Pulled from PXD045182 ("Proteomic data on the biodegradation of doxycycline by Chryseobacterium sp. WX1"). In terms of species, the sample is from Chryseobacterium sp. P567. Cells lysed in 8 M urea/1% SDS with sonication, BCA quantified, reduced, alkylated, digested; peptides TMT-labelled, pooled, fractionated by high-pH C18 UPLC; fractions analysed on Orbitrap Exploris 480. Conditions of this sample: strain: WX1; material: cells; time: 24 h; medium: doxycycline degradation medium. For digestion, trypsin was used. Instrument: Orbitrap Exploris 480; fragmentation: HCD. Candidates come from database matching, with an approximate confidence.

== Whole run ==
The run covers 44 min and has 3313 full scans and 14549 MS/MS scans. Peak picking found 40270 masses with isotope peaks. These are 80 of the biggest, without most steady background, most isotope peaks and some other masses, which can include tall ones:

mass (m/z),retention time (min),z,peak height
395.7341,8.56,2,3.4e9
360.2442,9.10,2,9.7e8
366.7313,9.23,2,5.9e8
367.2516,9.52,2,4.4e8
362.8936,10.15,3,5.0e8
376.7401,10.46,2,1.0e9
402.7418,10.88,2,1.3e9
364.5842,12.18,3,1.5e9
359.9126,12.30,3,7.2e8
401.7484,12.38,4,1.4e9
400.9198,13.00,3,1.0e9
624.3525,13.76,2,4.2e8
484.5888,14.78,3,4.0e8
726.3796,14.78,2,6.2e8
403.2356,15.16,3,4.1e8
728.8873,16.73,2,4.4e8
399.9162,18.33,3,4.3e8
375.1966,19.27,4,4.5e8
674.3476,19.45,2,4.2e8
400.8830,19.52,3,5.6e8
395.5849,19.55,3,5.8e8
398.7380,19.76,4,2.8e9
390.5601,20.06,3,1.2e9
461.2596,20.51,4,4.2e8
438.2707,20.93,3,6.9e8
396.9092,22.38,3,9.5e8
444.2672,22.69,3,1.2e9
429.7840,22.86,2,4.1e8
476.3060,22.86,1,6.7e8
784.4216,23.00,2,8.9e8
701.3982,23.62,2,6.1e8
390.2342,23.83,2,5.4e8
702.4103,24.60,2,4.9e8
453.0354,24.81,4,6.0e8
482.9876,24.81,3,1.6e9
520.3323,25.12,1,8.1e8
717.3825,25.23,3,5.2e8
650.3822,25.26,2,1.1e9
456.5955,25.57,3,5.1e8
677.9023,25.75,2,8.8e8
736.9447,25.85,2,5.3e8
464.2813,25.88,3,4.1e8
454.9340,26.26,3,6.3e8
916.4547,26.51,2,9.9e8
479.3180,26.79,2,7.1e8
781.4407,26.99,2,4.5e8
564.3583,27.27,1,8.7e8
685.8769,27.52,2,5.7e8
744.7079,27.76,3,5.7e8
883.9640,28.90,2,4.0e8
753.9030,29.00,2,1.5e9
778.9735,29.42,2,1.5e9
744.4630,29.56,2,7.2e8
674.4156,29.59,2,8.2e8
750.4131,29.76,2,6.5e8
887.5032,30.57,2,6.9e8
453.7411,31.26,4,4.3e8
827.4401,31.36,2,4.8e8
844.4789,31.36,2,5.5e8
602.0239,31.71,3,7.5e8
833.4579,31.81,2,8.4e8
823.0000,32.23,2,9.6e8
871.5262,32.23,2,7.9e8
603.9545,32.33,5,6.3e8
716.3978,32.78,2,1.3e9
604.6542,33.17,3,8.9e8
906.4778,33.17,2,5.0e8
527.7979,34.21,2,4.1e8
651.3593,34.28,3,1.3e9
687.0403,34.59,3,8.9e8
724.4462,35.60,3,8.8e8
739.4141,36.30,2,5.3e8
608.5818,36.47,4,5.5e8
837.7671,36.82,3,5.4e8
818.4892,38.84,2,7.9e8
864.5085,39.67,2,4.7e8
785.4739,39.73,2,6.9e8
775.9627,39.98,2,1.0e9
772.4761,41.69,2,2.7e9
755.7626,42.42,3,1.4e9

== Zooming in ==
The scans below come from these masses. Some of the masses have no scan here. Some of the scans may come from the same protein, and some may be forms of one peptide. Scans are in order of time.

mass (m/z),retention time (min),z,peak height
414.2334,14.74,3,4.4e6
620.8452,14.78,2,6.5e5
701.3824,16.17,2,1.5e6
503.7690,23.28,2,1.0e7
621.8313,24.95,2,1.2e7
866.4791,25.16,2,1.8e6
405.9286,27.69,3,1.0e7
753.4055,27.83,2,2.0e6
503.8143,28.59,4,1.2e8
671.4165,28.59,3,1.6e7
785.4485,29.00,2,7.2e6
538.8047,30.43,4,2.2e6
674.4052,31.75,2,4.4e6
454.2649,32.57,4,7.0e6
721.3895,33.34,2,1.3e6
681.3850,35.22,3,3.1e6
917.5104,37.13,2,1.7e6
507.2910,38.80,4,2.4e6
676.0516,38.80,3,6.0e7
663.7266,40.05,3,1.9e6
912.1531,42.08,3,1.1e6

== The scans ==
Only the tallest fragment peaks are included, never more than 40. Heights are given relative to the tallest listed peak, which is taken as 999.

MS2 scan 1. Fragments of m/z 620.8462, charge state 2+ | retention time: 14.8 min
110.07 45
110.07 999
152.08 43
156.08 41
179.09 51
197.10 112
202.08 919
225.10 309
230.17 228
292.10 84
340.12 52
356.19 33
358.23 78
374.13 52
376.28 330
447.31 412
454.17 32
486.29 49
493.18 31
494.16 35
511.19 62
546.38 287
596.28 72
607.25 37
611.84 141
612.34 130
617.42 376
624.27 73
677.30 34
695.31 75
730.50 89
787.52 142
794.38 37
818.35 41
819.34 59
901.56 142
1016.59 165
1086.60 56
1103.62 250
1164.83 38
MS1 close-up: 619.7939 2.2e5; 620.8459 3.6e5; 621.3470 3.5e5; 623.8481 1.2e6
Likeliest peptide: HSDNGLAVAK[+229.1629]
Match confidence: 0.99
Interpreted peaks:
110.07 45 unknown
110.07 999 immonium H
152.08 43 unknown
156.08 41 unknown
179.09 51 unknown
197.10 112 a2+
202.08 919 unknown
225.10 309 b2+
230.17 228 tag ion
292.10 84 unknown
340.12 52 b3+
356.19 33 int. NGLA
358.23 78 unknown
374.13 52 int. SDNG
376.28 330 y1+
447.31 412 y2+
454.17 32 b4+
486.29 49 unknown
493.18 31 b5-H2O+
494.16 35 b5-NH3+
511.19 62 b5+
546.38 287 y3+
596.28 72 a6+
607.25 37 b6-NH3+
611.84 141 p-H2O++
612.34 130 p-NH3++
617.42 376 y4+
624.27 73 b6+
677.30 34 b7-H2O+
695.31 75 b7+
730.50 89 y5+
787.52 142 y6+
794.38 37 b8+
818.35 41 unknown
819.34 59 unknown
901.56 142 y7+
1016.59 165 y8+
1086.60 56 y9-NH3+
1103.62 250 y9+
1164.83 38 unknown

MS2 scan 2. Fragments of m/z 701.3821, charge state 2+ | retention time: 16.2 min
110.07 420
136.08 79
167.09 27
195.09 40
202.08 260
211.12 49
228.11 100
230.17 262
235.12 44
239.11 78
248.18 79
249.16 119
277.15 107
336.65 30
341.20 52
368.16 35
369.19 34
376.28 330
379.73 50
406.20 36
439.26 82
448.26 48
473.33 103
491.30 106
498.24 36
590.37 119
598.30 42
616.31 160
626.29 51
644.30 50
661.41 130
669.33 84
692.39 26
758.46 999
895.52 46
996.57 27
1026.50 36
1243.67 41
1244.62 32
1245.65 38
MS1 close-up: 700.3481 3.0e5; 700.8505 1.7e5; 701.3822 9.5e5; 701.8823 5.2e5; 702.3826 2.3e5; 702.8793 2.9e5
Likeliest peptide: YLETHPAVDK[+229.1629]
Match confidence: 0.99
Interpreted peaks:
110.07 420 immonium H
136.08 79 immonium Y
167.09 27 unknown
195.09 40 unknown
202.08 260 unknown
211.12 49 int. TH-CO
228.11 100 unknown
230.17 262 tag ion
235.12 44 int. HP
239.11 78 int. TH
248.18 79 unknown
249.16 119 a2+
277.15 107 b2+
336.65 30 unknown
341.20 52 unknown
368.16 35 int. ETH
369.19 34 unknown
376.28 330 y1+
379.73 50 y5++
406.20 36 b3+
439.26 82 y6-H2O++
448.26 48 y6++
473.33 103 unknown
491.30 106 y2+
498.24 36 unknown
590.37 119 y3+
598.30 42 unknown
616.31 160 a5+
626.29 51 b5-H2O+
644.30 50 b5+
661.41 130 y4+
669.33 84 unknown
692.39 26 unknown
758.46 999 y5+
895.52 46 y6+
996.57 27 y7+
1026.50 36 unknown
1243.67 41 unknown
1244.62 32 unknown
1245.65 38 unknown

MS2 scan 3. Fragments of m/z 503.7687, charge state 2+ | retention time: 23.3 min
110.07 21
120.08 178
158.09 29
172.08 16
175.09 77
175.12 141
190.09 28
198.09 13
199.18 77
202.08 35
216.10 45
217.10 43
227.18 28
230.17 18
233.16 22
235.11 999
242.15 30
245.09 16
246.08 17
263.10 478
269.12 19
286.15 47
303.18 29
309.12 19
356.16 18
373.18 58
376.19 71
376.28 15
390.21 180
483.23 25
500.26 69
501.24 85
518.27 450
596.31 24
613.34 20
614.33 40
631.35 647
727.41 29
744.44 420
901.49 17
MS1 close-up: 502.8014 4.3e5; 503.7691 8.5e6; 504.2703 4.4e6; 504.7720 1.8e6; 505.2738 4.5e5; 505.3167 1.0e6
Likeliest peptide: DFLLQSQR
Match confidence: 0.99
Interpreted peaks:
110.07 21 unknown
120.08 178 immonium F
158.09 29 y1-NH3+
172.08 16 unknown
175.09 77 unknown
175.12 141 y1+
190.09 28 unknown
198.09 13 int. QS-H2O
199.18 77 int. LL-CO
202.08 35 unknown
216.10 45 int. QS
217.10 43 unknown
227.18 28 int. LL
230.17 18 unknown
233.16 22 unknown
235.11 999 a2+
242.15 30 int. LQ
245.09 16 b2-H2O+
246.08 17 unknown
263.10 478 b2+
269.12 19 unknown
286.15 47 y2-NH3+
303.18 29 y2+
309.12 19 unknown
356.16 18 unknown
373.18 58 y3-NH3+
376.19 71 b3+
376.28 15 unknown
390.21 180 y3+
483.23 25 unknown
500.26 69 y4-H2O+
501.24 85 y4-NH3+
518.27 450 y4+
596.31 24 unknown
613.34 20 y5-H2O+
614.33 40 y5-NH3+
631.35 647 y5+
727.41 29 y6-NH3+
744.44 420 y6+
901.49 17 unknown

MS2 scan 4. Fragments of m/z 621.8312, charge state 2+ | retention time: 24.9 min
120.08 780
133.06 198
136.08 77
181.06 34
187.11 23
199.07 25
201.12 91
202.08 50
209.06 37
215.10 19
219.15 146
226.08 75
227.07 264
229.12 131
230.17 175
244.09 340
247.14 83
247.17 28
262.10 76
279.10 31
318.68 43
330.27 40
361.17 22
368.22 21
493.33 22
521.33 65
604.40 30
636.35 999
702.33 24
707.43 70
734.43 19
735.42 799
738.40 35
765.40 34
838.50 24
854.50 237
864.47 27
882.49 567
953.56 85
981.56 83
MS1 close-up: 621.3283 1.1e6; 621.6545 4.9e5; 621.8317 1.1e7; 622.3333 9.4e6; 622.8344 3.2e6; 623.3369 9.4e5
Likeliest peptide: K[+229.1629]YDVFVEN
Match confidence: 0.85
Interpreted peaks:
120.08 780 immonium F
133.06 198 y1+
136.08 77 immonium Y
181.06 34 unknown
187.11 23 int. DV-CO
199.07 25 unknown
201.12 91 int. VE-CO
202.08 50 unknown
209.06 37 unknown
215.10 19 int. DV
219.15 146 int. VF-CO
226.08 75 unknown
227.07 264 unknown
229.12 131 int. VE
230.17 175 tag ion
244.09 340 y2-H2O+
247.14 83 int. VF
247.17 28 unknown
262.10 76 y2+
279.10 31 int. YD
318.68 43 unknown
330.27 40 a1+
361.17 22 y3+
368.22 21 b4++
493.33 22 a2+
521.33 65 b2+
604.40 30 unknown
636.35 999 b3+
702.33 24 unknown
707.43 70 a4+
734.43 19 unknown
735.42 799 b4+
738.40 35 unknown
765.40 34 unknown
838.50 24 unknown
854.50 237 a5+
864.47 27 unknown
882.49 567 b5+
953.56 85 a6+
981.56 83 b6+

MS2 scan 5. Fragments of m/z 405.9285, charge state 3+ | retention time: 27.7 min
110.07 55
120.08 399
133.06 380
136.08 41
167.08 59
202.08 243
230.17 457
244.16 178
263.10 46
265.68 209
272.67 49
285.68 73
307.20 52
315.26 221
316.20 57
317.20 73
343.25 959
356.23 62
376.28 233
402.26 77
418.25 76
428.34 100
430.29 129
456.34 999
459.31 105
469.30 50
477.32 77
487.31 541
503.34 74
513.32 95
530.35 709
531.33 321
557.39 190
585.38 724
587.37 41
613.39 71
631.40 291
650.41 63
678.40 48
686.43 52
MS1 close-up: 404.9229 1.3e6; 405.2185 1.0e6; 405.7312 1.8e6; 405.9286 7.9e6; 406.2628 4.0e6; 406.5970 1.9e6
Likeliest peptide: [+229.1629]-LLETAT[-18.0106]K[+229.1629]
Match confidence: 0.70
Other possibilities: [+229.1629]-LLET[-18.0106]ATK[+229.1629] (confidence 0.10)
Interpreted peaks under the best match:
110.07 55 unknown
120.08 399 unknown
133.06 380 unknown
136.08 41 unknown
167.08 59 unknown
202.08 243 unknown
230.17 457 tag ion
244.16 178 unknown
263.10 46 unknown
265.68 209 y3++
272.67 49 unknown
285.68 73 unknown
307.20 52 y4-H2O++
315.26 221 a1+
316.20 57 y4++
317.20 73 unknown
343.25 959 b1+
356.23 62 unknown
376.28 233 y1+
402.26 77 unknown
418.25 76 unknown
428.34 100 a2+
430.29 129 unknown
456.34 999 b2+
459.31 105 y2+
469.30 50 unknown
477.32 77 unknown
487.31 541 unknown
503.34 74 unknown
513.32 95 y3-NH3+
530.35 709 y3+
531.33 321 unknown
557.39 190 a3+
585.38 724 b3+
587.37 41 unknown
613.39 71 y4-H2O+
631.40 291 y4+
650.41 63 unknown
678.40 48 unknown
686.43 52 b4+

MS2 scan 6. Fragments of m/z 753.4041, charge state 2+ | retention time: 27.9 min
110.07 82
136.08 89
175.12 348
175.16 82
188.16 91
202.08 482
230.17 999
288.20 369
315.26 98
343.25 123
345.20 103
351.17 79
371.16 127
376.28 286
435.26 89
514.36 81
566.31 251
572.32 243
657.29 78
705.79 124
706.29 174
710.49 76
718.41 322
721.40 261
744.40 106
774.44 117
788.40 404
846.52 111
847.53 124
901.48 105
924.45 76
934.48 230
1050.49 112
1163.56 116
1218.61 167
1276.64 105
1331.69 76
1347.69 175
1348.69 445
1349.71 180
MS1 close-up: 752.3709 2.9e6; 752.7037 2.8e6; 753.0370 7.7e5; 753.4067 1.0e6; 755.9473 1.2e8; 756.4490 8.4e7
Likeliest peptide: [+229.1629]-LNDTDISTEIR
Match confidence: 0.99
Interpreted peaks:
110.07 82 unknown
136.08 89 unknown
175.12 348 y1+
175.16 82 unknown
188.16 91 unknown
202.08 482 unknown
230.17 999 tag ion
288.20 369 y2+
315.26 98 a1+
343.25 123 b1+
345.20 103 unknown
351.17 79 unknown
371.16 127 unknown
376.28 286 unknown
435.26 89 unknown
514.36 81 unknown
566.31 251 unknown
572.32 243 b3+
657.29 78 unknown
705.79 124 unknown
706.29 174 unknown
710.49 76 unknown
718.41 322 y6+
721.40 261 unknown
744.40 106 p-H2O++
774.44 117 unknown
788.40 404 b5+
846.52 111 unknown
847.53 124 unknown
901.48 105 b6+
924.45 76 unknown
934.48 230 y8+
1050.49 112 unknown
1163.56 116 y10+
1218.61 167 b9+
1276.64 105 unknown
1331.69 76 b10+
1347.69 175 unknown
1348.69 445 unknown
1349.71 180 unknown

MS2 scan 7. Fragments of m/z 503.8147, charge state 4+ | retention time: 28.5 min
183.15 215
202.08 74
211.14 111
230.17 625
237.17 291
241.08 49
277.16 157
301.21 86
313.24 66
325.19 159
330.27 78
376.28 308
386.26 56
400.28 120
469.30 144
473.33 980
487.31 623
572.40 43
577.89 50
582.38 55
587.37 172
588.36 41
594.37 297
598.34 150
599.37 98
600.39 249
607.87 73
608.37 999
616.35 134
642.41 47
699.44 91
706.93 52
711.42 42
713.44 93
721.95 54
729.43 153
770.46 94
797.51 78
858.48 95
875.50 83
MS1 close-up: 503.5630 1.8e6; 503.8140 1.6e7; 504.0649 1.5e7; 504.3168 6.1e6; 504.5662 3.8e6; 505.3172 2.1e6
Likeliest peptide: [+229.1629]-AVSIEEK[+229.1629]PLNPK[+229.1629]
Match confidence: 0.99
Interpreted peaks:
183.15 215 int. PL-CO
202.08 74 unknown
211.14 111 int. PL
230.17 625 tag ion
237.17 291 y2++
241.08 49 unknown
277.16 157 unknown
301.21 86 b1+
313.24 66 unknown
325.19 159 int. PLN
330.27 78 unknown
376.28 308 y1+
386.26 56 unknown
400.28 120 b2+
469.30 144 b3-H2O+
473.33 980 y2+
487.31 623 b3+
572.40 43 a4+
577.89 50 y6++
582.38 55 b4-H2O+
587.37 172 y3+
588.36 41 unknown
594.37 297 unknown
598.34 150 int. EEK[+229.1629]-H2O
599.37 98 b7-H2O++
600.39 249 b4+
607.87 73 unknown
608.37 999 b7++
616.35 134 int. EEK[+229.1629]
642.41 47 y7++
699.44 91 unknown
706.93 52 y8++
711.42 42 b5-H2O+
713.44 93 b9++
721.95 54 unknown
729.43 153 b5+
770.46 94 b10++
797.51 78 y5+
858.48 95 b6+
875.50 83 unknown

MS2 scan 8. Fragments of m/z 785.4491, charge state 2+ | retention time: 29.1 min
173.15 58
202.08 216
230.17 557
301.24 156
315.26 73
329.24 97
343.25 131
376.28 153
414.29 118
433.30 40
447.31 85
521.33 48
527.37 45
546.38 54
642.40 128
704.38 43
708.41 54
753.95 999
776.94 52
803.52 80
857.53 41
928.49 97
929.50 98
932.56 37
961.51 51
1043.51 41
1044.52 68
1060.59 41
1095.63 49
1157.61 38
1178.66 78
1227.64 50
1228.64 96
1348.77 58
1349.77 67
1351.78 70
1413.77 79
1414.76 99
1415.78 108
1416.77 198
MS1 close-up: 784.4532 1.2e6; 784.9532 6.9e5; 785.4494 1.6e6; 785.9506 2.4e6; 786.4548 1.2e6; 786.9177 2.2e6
Likeliest peptide: [+229.1629]-IAIDGYSSTGK[+229.1629]
Match confidence: 0.99
Interpreted peaks:
173.15 58 unknown
202.08 216 unknown
230.17 557 tag ion
301.24 156 unknown
315.26 73 a1+
329.24 97 unknown
343.25 131 b1+
376.28 153 y1+
414.29 118 b2+
433.30 40 y2+
447.31 85 unknown
521.33 48 unknown
527.37 45 b3+
546.38 54 unknown
642.40 128 b4+
704.38 43 unknown
708.41 54 y5+
753.95 999 unknown
776.94 52 unknown
803.52 80 unknown
857.53 41 unknown
928.49 97 y7+
929.50 98 y7+ iso1
932.56 37 unknown
961.51 51 unknown
1043.51 41 y8+
1044.52 68 unknown
1060.59 41 unknown
1095.63 49 unknown
1157.61 38 unknown
1178.66 78 unknown
1227.64 50 y10+
1228.64 96 unknown
1348.77 58 unknown
1349.77 67 unknown
1351.78 70 unknown
1413.77 79 unknown
1414.76 99 unknown
1415.78 108 unknown
1416.77 198 unknown

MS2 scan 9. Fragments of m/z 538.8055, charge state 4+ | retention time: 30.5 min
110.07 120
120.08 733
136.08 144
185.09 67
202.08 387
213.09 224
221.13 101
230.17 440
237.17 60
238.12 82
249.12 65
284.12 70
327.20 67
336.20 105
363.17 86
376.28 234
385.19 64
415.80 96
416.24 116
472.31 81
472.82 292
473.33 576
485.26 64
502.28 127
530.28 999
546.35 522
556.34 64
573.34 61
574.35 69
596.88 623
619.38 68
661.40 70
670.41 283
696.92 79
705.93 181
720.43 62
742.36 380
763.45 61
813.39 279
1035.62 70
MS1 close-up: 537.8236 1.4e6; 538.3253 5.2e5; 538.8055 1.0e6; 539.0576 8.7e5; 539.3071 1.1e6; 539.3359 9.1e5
Likeliest peptide: [+229.1629]-EGNPDAFTFNK[+229.1629]PK[+229.1629]
Match confidence: 0.99
Interpreted peaks:
110.07 120 unknown
120.08 733 immonium F
136.08 144 unknown
185.09 67 int. PD-CO
202.08 387 unknown
213.09 224 int. PD
221.13 101 int. FT-CO
230.17 440 tag ion
237.17 60 y2++
238.12 82 unknown
249.12 65 int. FT
284.12 70 int. PDA
327.20 67 unknown
336.20 105 unknown
363.17 86 int. TFN
376.28 234 y1+
385.19 64 unknown
415.80 96 y3++
416.24 116 b2+
472.31 81 int. NK[+229.1629]
472.82 292 y4++
473.33 576 y2+
485.26 64 unknown
502.28 127 a3+
530.28 999 b3+
546.35 522 y5++
556.34 64 unknown
573.34 61 unknown
574.35 69 unknown
596.88 623 y6++
619.38 68 int. FNK[+229.1629]
661.40 70 y7-H2O++
670.41 283 y7++
696.92 79 y8-H2O++
705.93 181 y8++
720.43 62 int. TFNK[+229.1629]
742.36 380 b5+
763.45 61 y9++
813.39 279 b6+
1035.62 70 unknown

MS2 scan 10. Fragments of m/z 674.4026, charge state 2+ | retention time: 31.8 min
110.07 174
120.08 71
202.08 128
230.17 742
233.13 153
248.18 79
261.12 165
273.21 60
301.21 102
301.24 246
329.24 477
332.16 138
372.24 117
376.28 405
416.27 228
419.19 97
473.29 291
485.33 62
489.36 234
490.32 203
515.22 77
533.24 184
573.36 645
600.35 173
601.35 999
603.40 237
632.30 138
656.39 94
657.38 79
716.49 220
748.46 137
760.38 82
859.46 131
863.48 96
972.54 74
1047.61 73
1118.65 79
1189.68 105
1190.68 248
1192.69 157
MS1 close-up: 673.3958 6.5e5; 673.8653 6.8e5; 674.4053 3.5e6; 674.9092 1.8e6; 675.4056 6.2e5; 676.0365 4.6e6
Likeliest peptide: [+229.1629]-AAIDC[+57.0215]VLK[+229.1629]
Match confidence: 0.90
Interpreted peaks:
110.07 174 unknown
120.08 71 unknown
202.08 128 unknown
230.17 742 tag ion
233.13 153 unknown
248.18 79 unknown
261.12 165 unknown
273.21 60 a1+
301.21 102 b1+
301.24 246 unknown
329.24 477 unknown
332.16 138 unknown
372.24 117 b2+
376.28 405 y1+
416.27 228 unknown
419.19 97 unknown
473.29 291 unknown
485.33 62 b3+
489.36 234 y2+
490.32 203 unknown
515.22 77 unknown
533.24 184 unknown
573.36 645 unknown
600.35 173 b4+
601.35 999 unknown
603.40 237 unknown
632.30 138 unknown
656.39 94 unknown
657.38 79 unknown
716.49 220 unknown
748.46 137 y4+
760.38 82 b5+
859.46 131 b6+
863.48 96 y5+
972.54 74 b7+
1047.61 73 y7+
1118.65 79 unknown
1189.68 105 unknown
1190.68 248 unknown
1192.69 157 unknown

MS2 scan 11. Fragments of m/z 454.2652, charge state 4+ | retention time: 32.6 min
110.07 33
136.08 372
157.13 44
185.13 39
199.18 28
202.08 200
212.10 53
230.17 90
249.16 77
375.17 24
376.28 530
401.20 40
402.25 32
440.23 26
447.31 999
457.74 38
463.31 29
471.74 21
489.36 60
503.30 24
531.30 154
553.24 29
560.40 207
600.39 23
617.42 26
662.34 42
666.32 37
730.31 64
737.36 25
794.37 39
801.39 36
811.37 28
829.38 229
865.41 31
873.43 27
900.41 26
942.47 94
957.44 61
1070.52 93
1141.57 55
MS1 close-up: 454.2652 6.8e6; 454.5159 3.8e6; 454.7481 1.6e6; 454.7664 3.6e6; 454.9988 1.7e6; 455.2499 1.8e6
Likeliest peptide: YLGGHSDVIAGALIAK[+229.1629]
Match confidence: 0.99
Interpreted peaks:
110.07 33 immonium H
136.08 372 immonium Y
157.13 44 int. IA-CO
185.13 39 int. IA
199.18 28 unknown
202.08 200 unknown
212.10 53 unknown
230.17 90 tag ion
249.16 77 a2+
375.17 24 unknown
376.28 530 y1+
401.20 40 unknown
402.25 32 unknown
440.23 26 unknown
447.31 999 y2+
457.74 38 unknown
463.31 29 unknown
471.74 21 b9++
489.36 60 unknown
503.30 24 unknown
531.30 154 unknown
553.24 29 unknown
560.40 207 y3+
600.39 23 unknown
617.42 26 unknown
662.34 42 unknown
666.32 37 unknown
730.31 64 b7+
737.36 25 unknown
794.37 39 unknown
801.39 36 a8+
811.37 28 b8-H2O+
829.38 229 b8+
865.41 31 unknown
873.43 27 unknown
900.41 26 unknown
942.47 94 b9+
957.44 61 unknown
1070.52 93 b11+
1141.57 55 b12+

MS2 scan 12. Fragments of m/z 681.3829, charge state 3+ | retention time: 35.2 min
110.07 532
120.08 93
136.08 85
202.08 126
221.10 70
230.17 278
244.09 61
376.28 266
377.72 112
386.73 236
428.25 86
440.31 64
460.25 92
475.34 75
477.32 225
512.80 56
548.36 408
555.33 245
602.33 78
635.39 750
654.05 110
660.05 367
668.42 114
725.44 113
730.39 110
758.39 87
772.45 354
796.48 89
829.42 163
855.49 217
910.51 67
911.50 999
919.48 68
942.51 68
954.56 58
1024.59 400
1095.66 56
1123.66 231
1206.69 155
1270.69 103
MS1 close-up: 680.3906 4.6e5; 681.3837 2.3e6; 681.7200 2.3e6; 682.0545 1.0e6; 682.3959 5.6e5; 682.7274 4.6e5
Likeliest peptide: [+229.1629]-PIDLGADIVM[+15.9949]HSATK[+229.1629]
Match confidence: 0.99
Interpreted peaks:
110.07 532 immonium H
120.08 93 unknown
136.08 85 unknown
202.08 126 unknown
221.10 70 unknown
230.17 278 tag ion
244.09 61 int. GAD
376.28 266 y1+
377.72 112 y5-H2O++
386.73 236 y5++
428.25 86 y6-CH4SO++
440.31 64 b2+
460.25 92 y6++
475.34 75 unknown
477.32 225 y2+
512.80 56 unknown
548.36 408 y3+
555.33 245 b3+
602.33 78 unknown
635.39 750 y4+
654.05 110 unknown
660.05 367 p-CH4SO+++
668.42 114 b4+
725.44 113 b5+
730.39 110 unknown
758.39 87 unknown
772.45 354 y5+
796.48 89 b6+
829.42 163 unknown
855.49 217 y6-CH4SO+
910.51 67 unknown
911.50 999 b7+
919.48 68 y6+
942.51 68 unknown
954.56 58 y7-CH4SO+
1024.59 400 b8+
1095.66 56 a9+
1123.66 231 b9+
1206.69 155 b10-CH4SO+
1270.69 103 b10+

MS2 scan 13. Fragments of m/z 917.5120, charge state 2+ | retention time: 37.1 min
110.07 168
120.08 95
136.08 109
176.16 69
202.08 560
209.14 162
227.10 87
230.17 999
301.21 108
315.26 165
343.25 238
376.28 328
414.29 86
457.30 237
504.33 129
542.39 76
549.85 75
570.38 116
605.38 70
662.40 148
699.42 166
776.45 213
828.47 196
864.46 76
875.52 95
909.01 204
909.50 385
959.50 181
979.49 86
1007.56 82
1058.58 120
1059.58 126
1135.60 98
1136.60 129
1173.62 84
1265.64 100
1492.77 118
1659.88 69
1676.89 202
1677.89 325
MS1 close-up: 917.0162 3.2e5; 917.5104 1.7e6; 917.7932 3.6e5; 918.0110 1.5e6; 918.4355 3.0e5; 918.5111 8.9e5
Likeliest peptide: [+229.1629]-LNLEEMVNGTQK[+229.1629]
Match confidence: 0.99
Interpreted peaks:
110.07 168 unknown
120.08 95 unknown
136.08 109 unknown
176.16 69 unknown
202.08 560 unknown
209.14 162 unknown
227.10 87 unknown
230.17 999 tag ion
301.21 108 unknown
315.26 165 a1+
343.25 238 b1+
376.28 328 y1+
414.29 86 unknown
457.30 237 b2+
504.33 129 y2+
542.39 76 a3+
549.85 75 unknown
570.38 116 b3+
605.38 70 y3+
662.40 148 y4+
699.42 166 b4+
776.45 213 y5+
828.47 196 b5+
864.46 76 unknown
875.52 95 y6+
909.01 204 unknown
909.50 385 unknown
959.50 181 b6+
979.49 86 unknown
1007.56 82 unknown
1058.58 120 b7+
1059.58 126 b7+ iso1
1135.60 98 y8+
1136.60 129 y8+ iso1
1173.62 84 unknown
1265.64 100 unknown
1492.77 118 unknown
1659.88 69 unknown
1676.89 202 unknown
1677.89 325 unknown

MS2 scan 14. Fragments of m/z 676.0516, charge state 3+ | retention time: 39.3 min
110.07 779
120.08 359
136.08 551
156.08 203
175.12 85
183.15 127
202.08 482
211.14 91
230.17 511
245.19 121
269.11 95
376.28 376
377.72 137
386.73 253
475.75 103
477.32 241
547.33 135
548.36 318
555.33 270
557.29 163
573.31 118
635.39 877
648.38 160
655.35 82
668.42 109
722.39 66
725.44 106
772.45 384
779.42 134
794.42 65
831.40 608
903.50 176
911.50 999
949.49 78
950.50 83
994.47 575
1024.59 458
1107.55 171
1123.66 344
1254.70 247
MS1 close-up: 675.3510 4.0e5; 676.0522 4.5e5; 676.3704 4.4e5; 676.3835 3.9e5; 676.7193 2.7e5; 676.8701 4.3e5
Relative to scan 12, the neutral mass is about 15.99 Da lighter. Shared peaks include that scan's b8+, b9+, y1+, y2+, y3+, y4+, y5+ and y5++. Shifted by that mass: scan 12's b10+ to 1254.70, y6+ to 903.50.
Likeliest peptide: [+229.1629]-PIDLGADIVMHSATK[+229.1629]
Match confidence: 0.99
Interpreted peaks:
110.07 779 immonium H
120.08 359 unknown
136.08 551 unknown
156.08 203 unknown
175.12 85 unknown
183.15 127 unknown
202.08 482 unknown
211.14 91 unknown
230.17 511 tag ion
245.19 121 unknown
269.11 95 int. MH
376.28 376 y1+
377.72 137 y5-H2O++
386.73 253 y5++
475.75 103 unknown
477.32 241 y2+
547.33 135 unknown
548.36 318 y3+
555.33 270 b3+
557.29 163 unknown
573.31 118 unknown
635.39 877 y4+
648.38 160 unknown
655.35 82 unknown
668.42 109 b4+
722.39 66 unknown
725.44 106 b5+
772.45 384 y5+
779.42 134 unknown
794.42 65 unknown
831.40 608 unknown
903.50 176 y6+
911.50 999 b7+
949.49 78 unknown
950.50 83 unknown
994.47 575 unknown
1024.59 458 b8+
1107.55 171 unknown
1123.66 344 b9+
1254.70 247 b10+

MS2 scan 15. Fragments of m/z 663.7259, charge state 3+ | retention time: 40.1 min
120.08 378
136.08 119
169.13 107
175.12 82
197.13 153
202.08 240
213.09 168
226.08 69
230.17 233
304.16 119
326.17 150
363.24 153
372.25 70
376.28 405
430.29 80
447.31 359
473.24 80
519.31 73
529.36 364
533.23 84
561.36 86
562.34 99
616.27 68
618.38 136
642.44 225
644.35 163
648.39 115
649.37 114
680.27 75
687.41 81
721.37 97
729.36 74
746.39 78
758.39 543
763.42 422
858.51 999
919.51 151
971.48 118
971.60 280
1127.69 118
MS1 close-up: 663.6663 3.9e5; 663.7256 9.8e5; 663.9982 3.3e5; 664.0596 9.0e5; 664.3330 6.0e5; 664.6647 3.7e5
Likeliest peptide: [+229.1629]-SLVLTDIVGVNSN[+0.9840]AK[+229.1629]
Match confidence: 0.90
Other possibilities: [+229.1629]-SLVLTDIVGVN[+0.9840]SNAK[+229.1629] (confidence 0.05)
Interpreted peaks under the best match:
120.08 378 unknown
136.08 119 unknown
169.13 107 unknown
175.12 82 unknown
197.13 153 unknown
202.08 240 unknown
213.09 168 unknown
226.08 69 unknown
230.17 233 tag ion
304.16 119 unknown
326.17 150 unknown
363.24 153 unknown
372.25 70 unknown
376.28 405 y1+
430.29 80 b2+
447.31 359 y2+
473.24 80 unknown
519.31 73 unknown
529.36 364 b3+
533.23 84 unknown
561.36 86 unknown
562.34 99 y3+
616.27 68 unknown
618.38 136 unknown
642.44 225 b4+
644.35 163 unknown
648.39 115 unknown
649.37 114 y4+
680.27 75 unknown
687.41 81 unknown
721.37 97 unknown
729.36 74 unknown
746.39 78 y5-NH3+
758.39 543 unknown
763.42 422 y5+
858.51 999 b6+
919.51 151 y7+
971.48 118 unknown
971.60 280 b7+
1127.69 118 b9+

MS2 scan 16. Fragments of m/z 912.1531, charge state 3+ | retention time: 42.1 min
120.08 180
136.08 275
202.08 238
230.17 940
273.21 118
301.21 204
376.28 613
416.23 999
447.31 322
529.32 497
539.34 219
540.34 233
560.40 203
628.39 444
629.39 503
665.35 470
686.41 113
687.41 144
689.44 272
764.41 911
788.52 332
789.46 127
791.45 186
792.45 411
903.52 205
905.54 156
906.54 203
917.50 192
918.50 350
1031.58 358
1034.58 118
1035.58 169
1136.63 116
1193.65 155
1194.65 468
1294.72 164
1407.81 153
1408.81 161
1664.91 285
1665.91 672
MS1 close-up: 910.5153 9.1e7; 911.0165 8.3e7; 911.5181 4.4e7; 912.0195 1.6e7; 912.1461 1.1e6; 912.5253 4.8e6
Likeliest peptide: [+229.1629]-SNYAVPGLYFYDNNVVEIAK[+229.1629]
Match confidence: 0.99
Interpreted peaks:
120.08 180 immonium F
136.08 275 immonium Y
202.08 238 unknown
230.17 940 tag ion
273.21 118 unknown
301.21 204 unknown
376.28 613 y1+
416.23 999 unknown
447.31 322 y2+
529.32 497 unknown
539.34 219 unknown
540.34 233 unknown
560.40 203 y3+
628.39 444 unknown
629.39 503 unknown
665.35 470 b4+
686.41 113 unknown
687.41 144 unknown
689.44 272 y4+
764.41 911 b5+
788.52 332 unknown
789.46 127 unknown
791.45 186 unknown
792.45 411 unknown
903.52 205 unknown
905.54 156 unknown
906.54 203 unknown
917.50 192 unknown
918.50 350 b7+
1031.58 358 b8+
1034.58 118 unknown
1035.58 169 unknown
1136.63 116 unknown
1193.65 155 unknown
1194.65 468 b9+
1294.72 164 unknown
1407.81 153 unknown
1408.81 161 unknown
1664.91 285 unknown
1665.91 672 unknown

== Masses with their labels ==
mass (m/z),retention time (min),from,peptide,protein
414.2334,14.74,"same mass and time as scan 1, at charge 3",HSDNGLAVAK[+229.1629],Cystathionine gamma-synthase (A0AAD0YTK4)
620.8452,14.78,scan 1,HSDNGLAVAK[+229.1629],Cystathionine gamma-synthase (A0AAD0YTK4)
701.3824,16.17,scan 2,YLETHPAVDK[+229.1629],Cystathionine gamma-synthase (A0AAD0YTK4)
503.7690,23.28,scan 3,DFLLQSQR,cmk
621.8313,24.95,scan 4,K[+229.1629]YDVFVEN,Acyl carrier protein (A0A411DMK8)
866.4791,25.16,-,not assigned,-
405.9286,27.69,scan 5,[+229.1629]-LLETAT[-18.0106]K[+229.1629] (uncertain),"rfbA, if the peptide is right"
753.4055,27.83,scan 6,[+229.1629]-LNDTDISTEIR,cmk
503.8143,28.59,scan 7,[+229.1629]-AVSIEEK[+229.1629]PLNPK[+229.1629],rfbA
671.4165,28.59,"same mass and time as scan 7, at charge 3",[+229.1629]-AVSIEEK[+229.1629]PLNPK[+229.1629],rfbA
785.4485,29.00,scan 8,[+229.1629]-IAIDGYSSTGK[+229.1629],cmk
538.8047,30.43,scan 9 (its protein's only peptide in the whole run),[+229.1629]-EGNPDAFTFNK[+229.1629]PK[+229.1629],a variant or close relative of tsaD (rests on one peptide)
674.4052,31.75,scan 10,[+229.1629]-AAIDC[+57.0215]VLK[+229.1629],Cystathionine gamma-synthase (A0AAD0YTK4)
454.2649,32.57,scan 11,YLGGHSDVIAGALIAK[+229.1629],Cystathionine gamma-synthase (A0AAD0YTK4)
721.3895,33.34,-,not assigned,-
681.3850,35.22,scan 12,[+229.1629]-PIDLGADIVM[+15.9949]HSATK[+229.1629],Cystathionine gamma-synthase (A0AAD0YTK4)
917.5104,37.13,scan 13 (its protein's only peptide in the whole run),[+229.1629]-LNLEEMVNGTQK[+229.1629],a variant or close relative of dnaJ (rests on one peptide)
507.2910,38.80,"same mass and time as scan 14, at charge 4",[+229.1629]-PIDLGADIVMHSATK[+229.1629],Cystathionine gamma-synthase (A0AAD0YTK4)
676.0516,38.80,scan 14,[+229.1629]-PIDLGADIVMHSATK[+229.1629],Cystathionine gamma-synthase (A0AAD0YTK4)
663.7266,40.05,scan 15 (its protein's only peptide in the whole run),[+229.1629]-SLVLTDIVGVNSN[+0.9840]AK[+229.1629] (site uncertain),Alanine racemase (A0A411DS48) (rests on one peptide)
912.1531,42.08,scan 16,[+229.1629]-SNYAVPGLYFYDNNVVEIAK[+229.1629],rfbA

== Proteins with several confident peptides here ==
- Scans 1, 2, 10, 11, 12 and 14: 5 peptides of Cystathionine gamma-synthase (EG352_09805, A0AAD0YTK4, Chryseobacterium indologenes). These scans cover residues 76-83, 181-211 and 252-271 of its 379 residues.
- Scans 3, 6 and 8: 3 peptides of Cytidylate kinase (cmk, A0A411DTR9, Chryseobacterium indologenes). These scans cover residues 6-16, 83-93 and 112-119 of its 224 residues.
- Scans 7 and 16: 2 peptides of Glucose-1-phosphate thymidylyltransferase (rfbA, A0A411DR41, Chryseobacterium indologenes). These scans cover residues 153-184 of its 287 residues. Scan 5 may belong here too.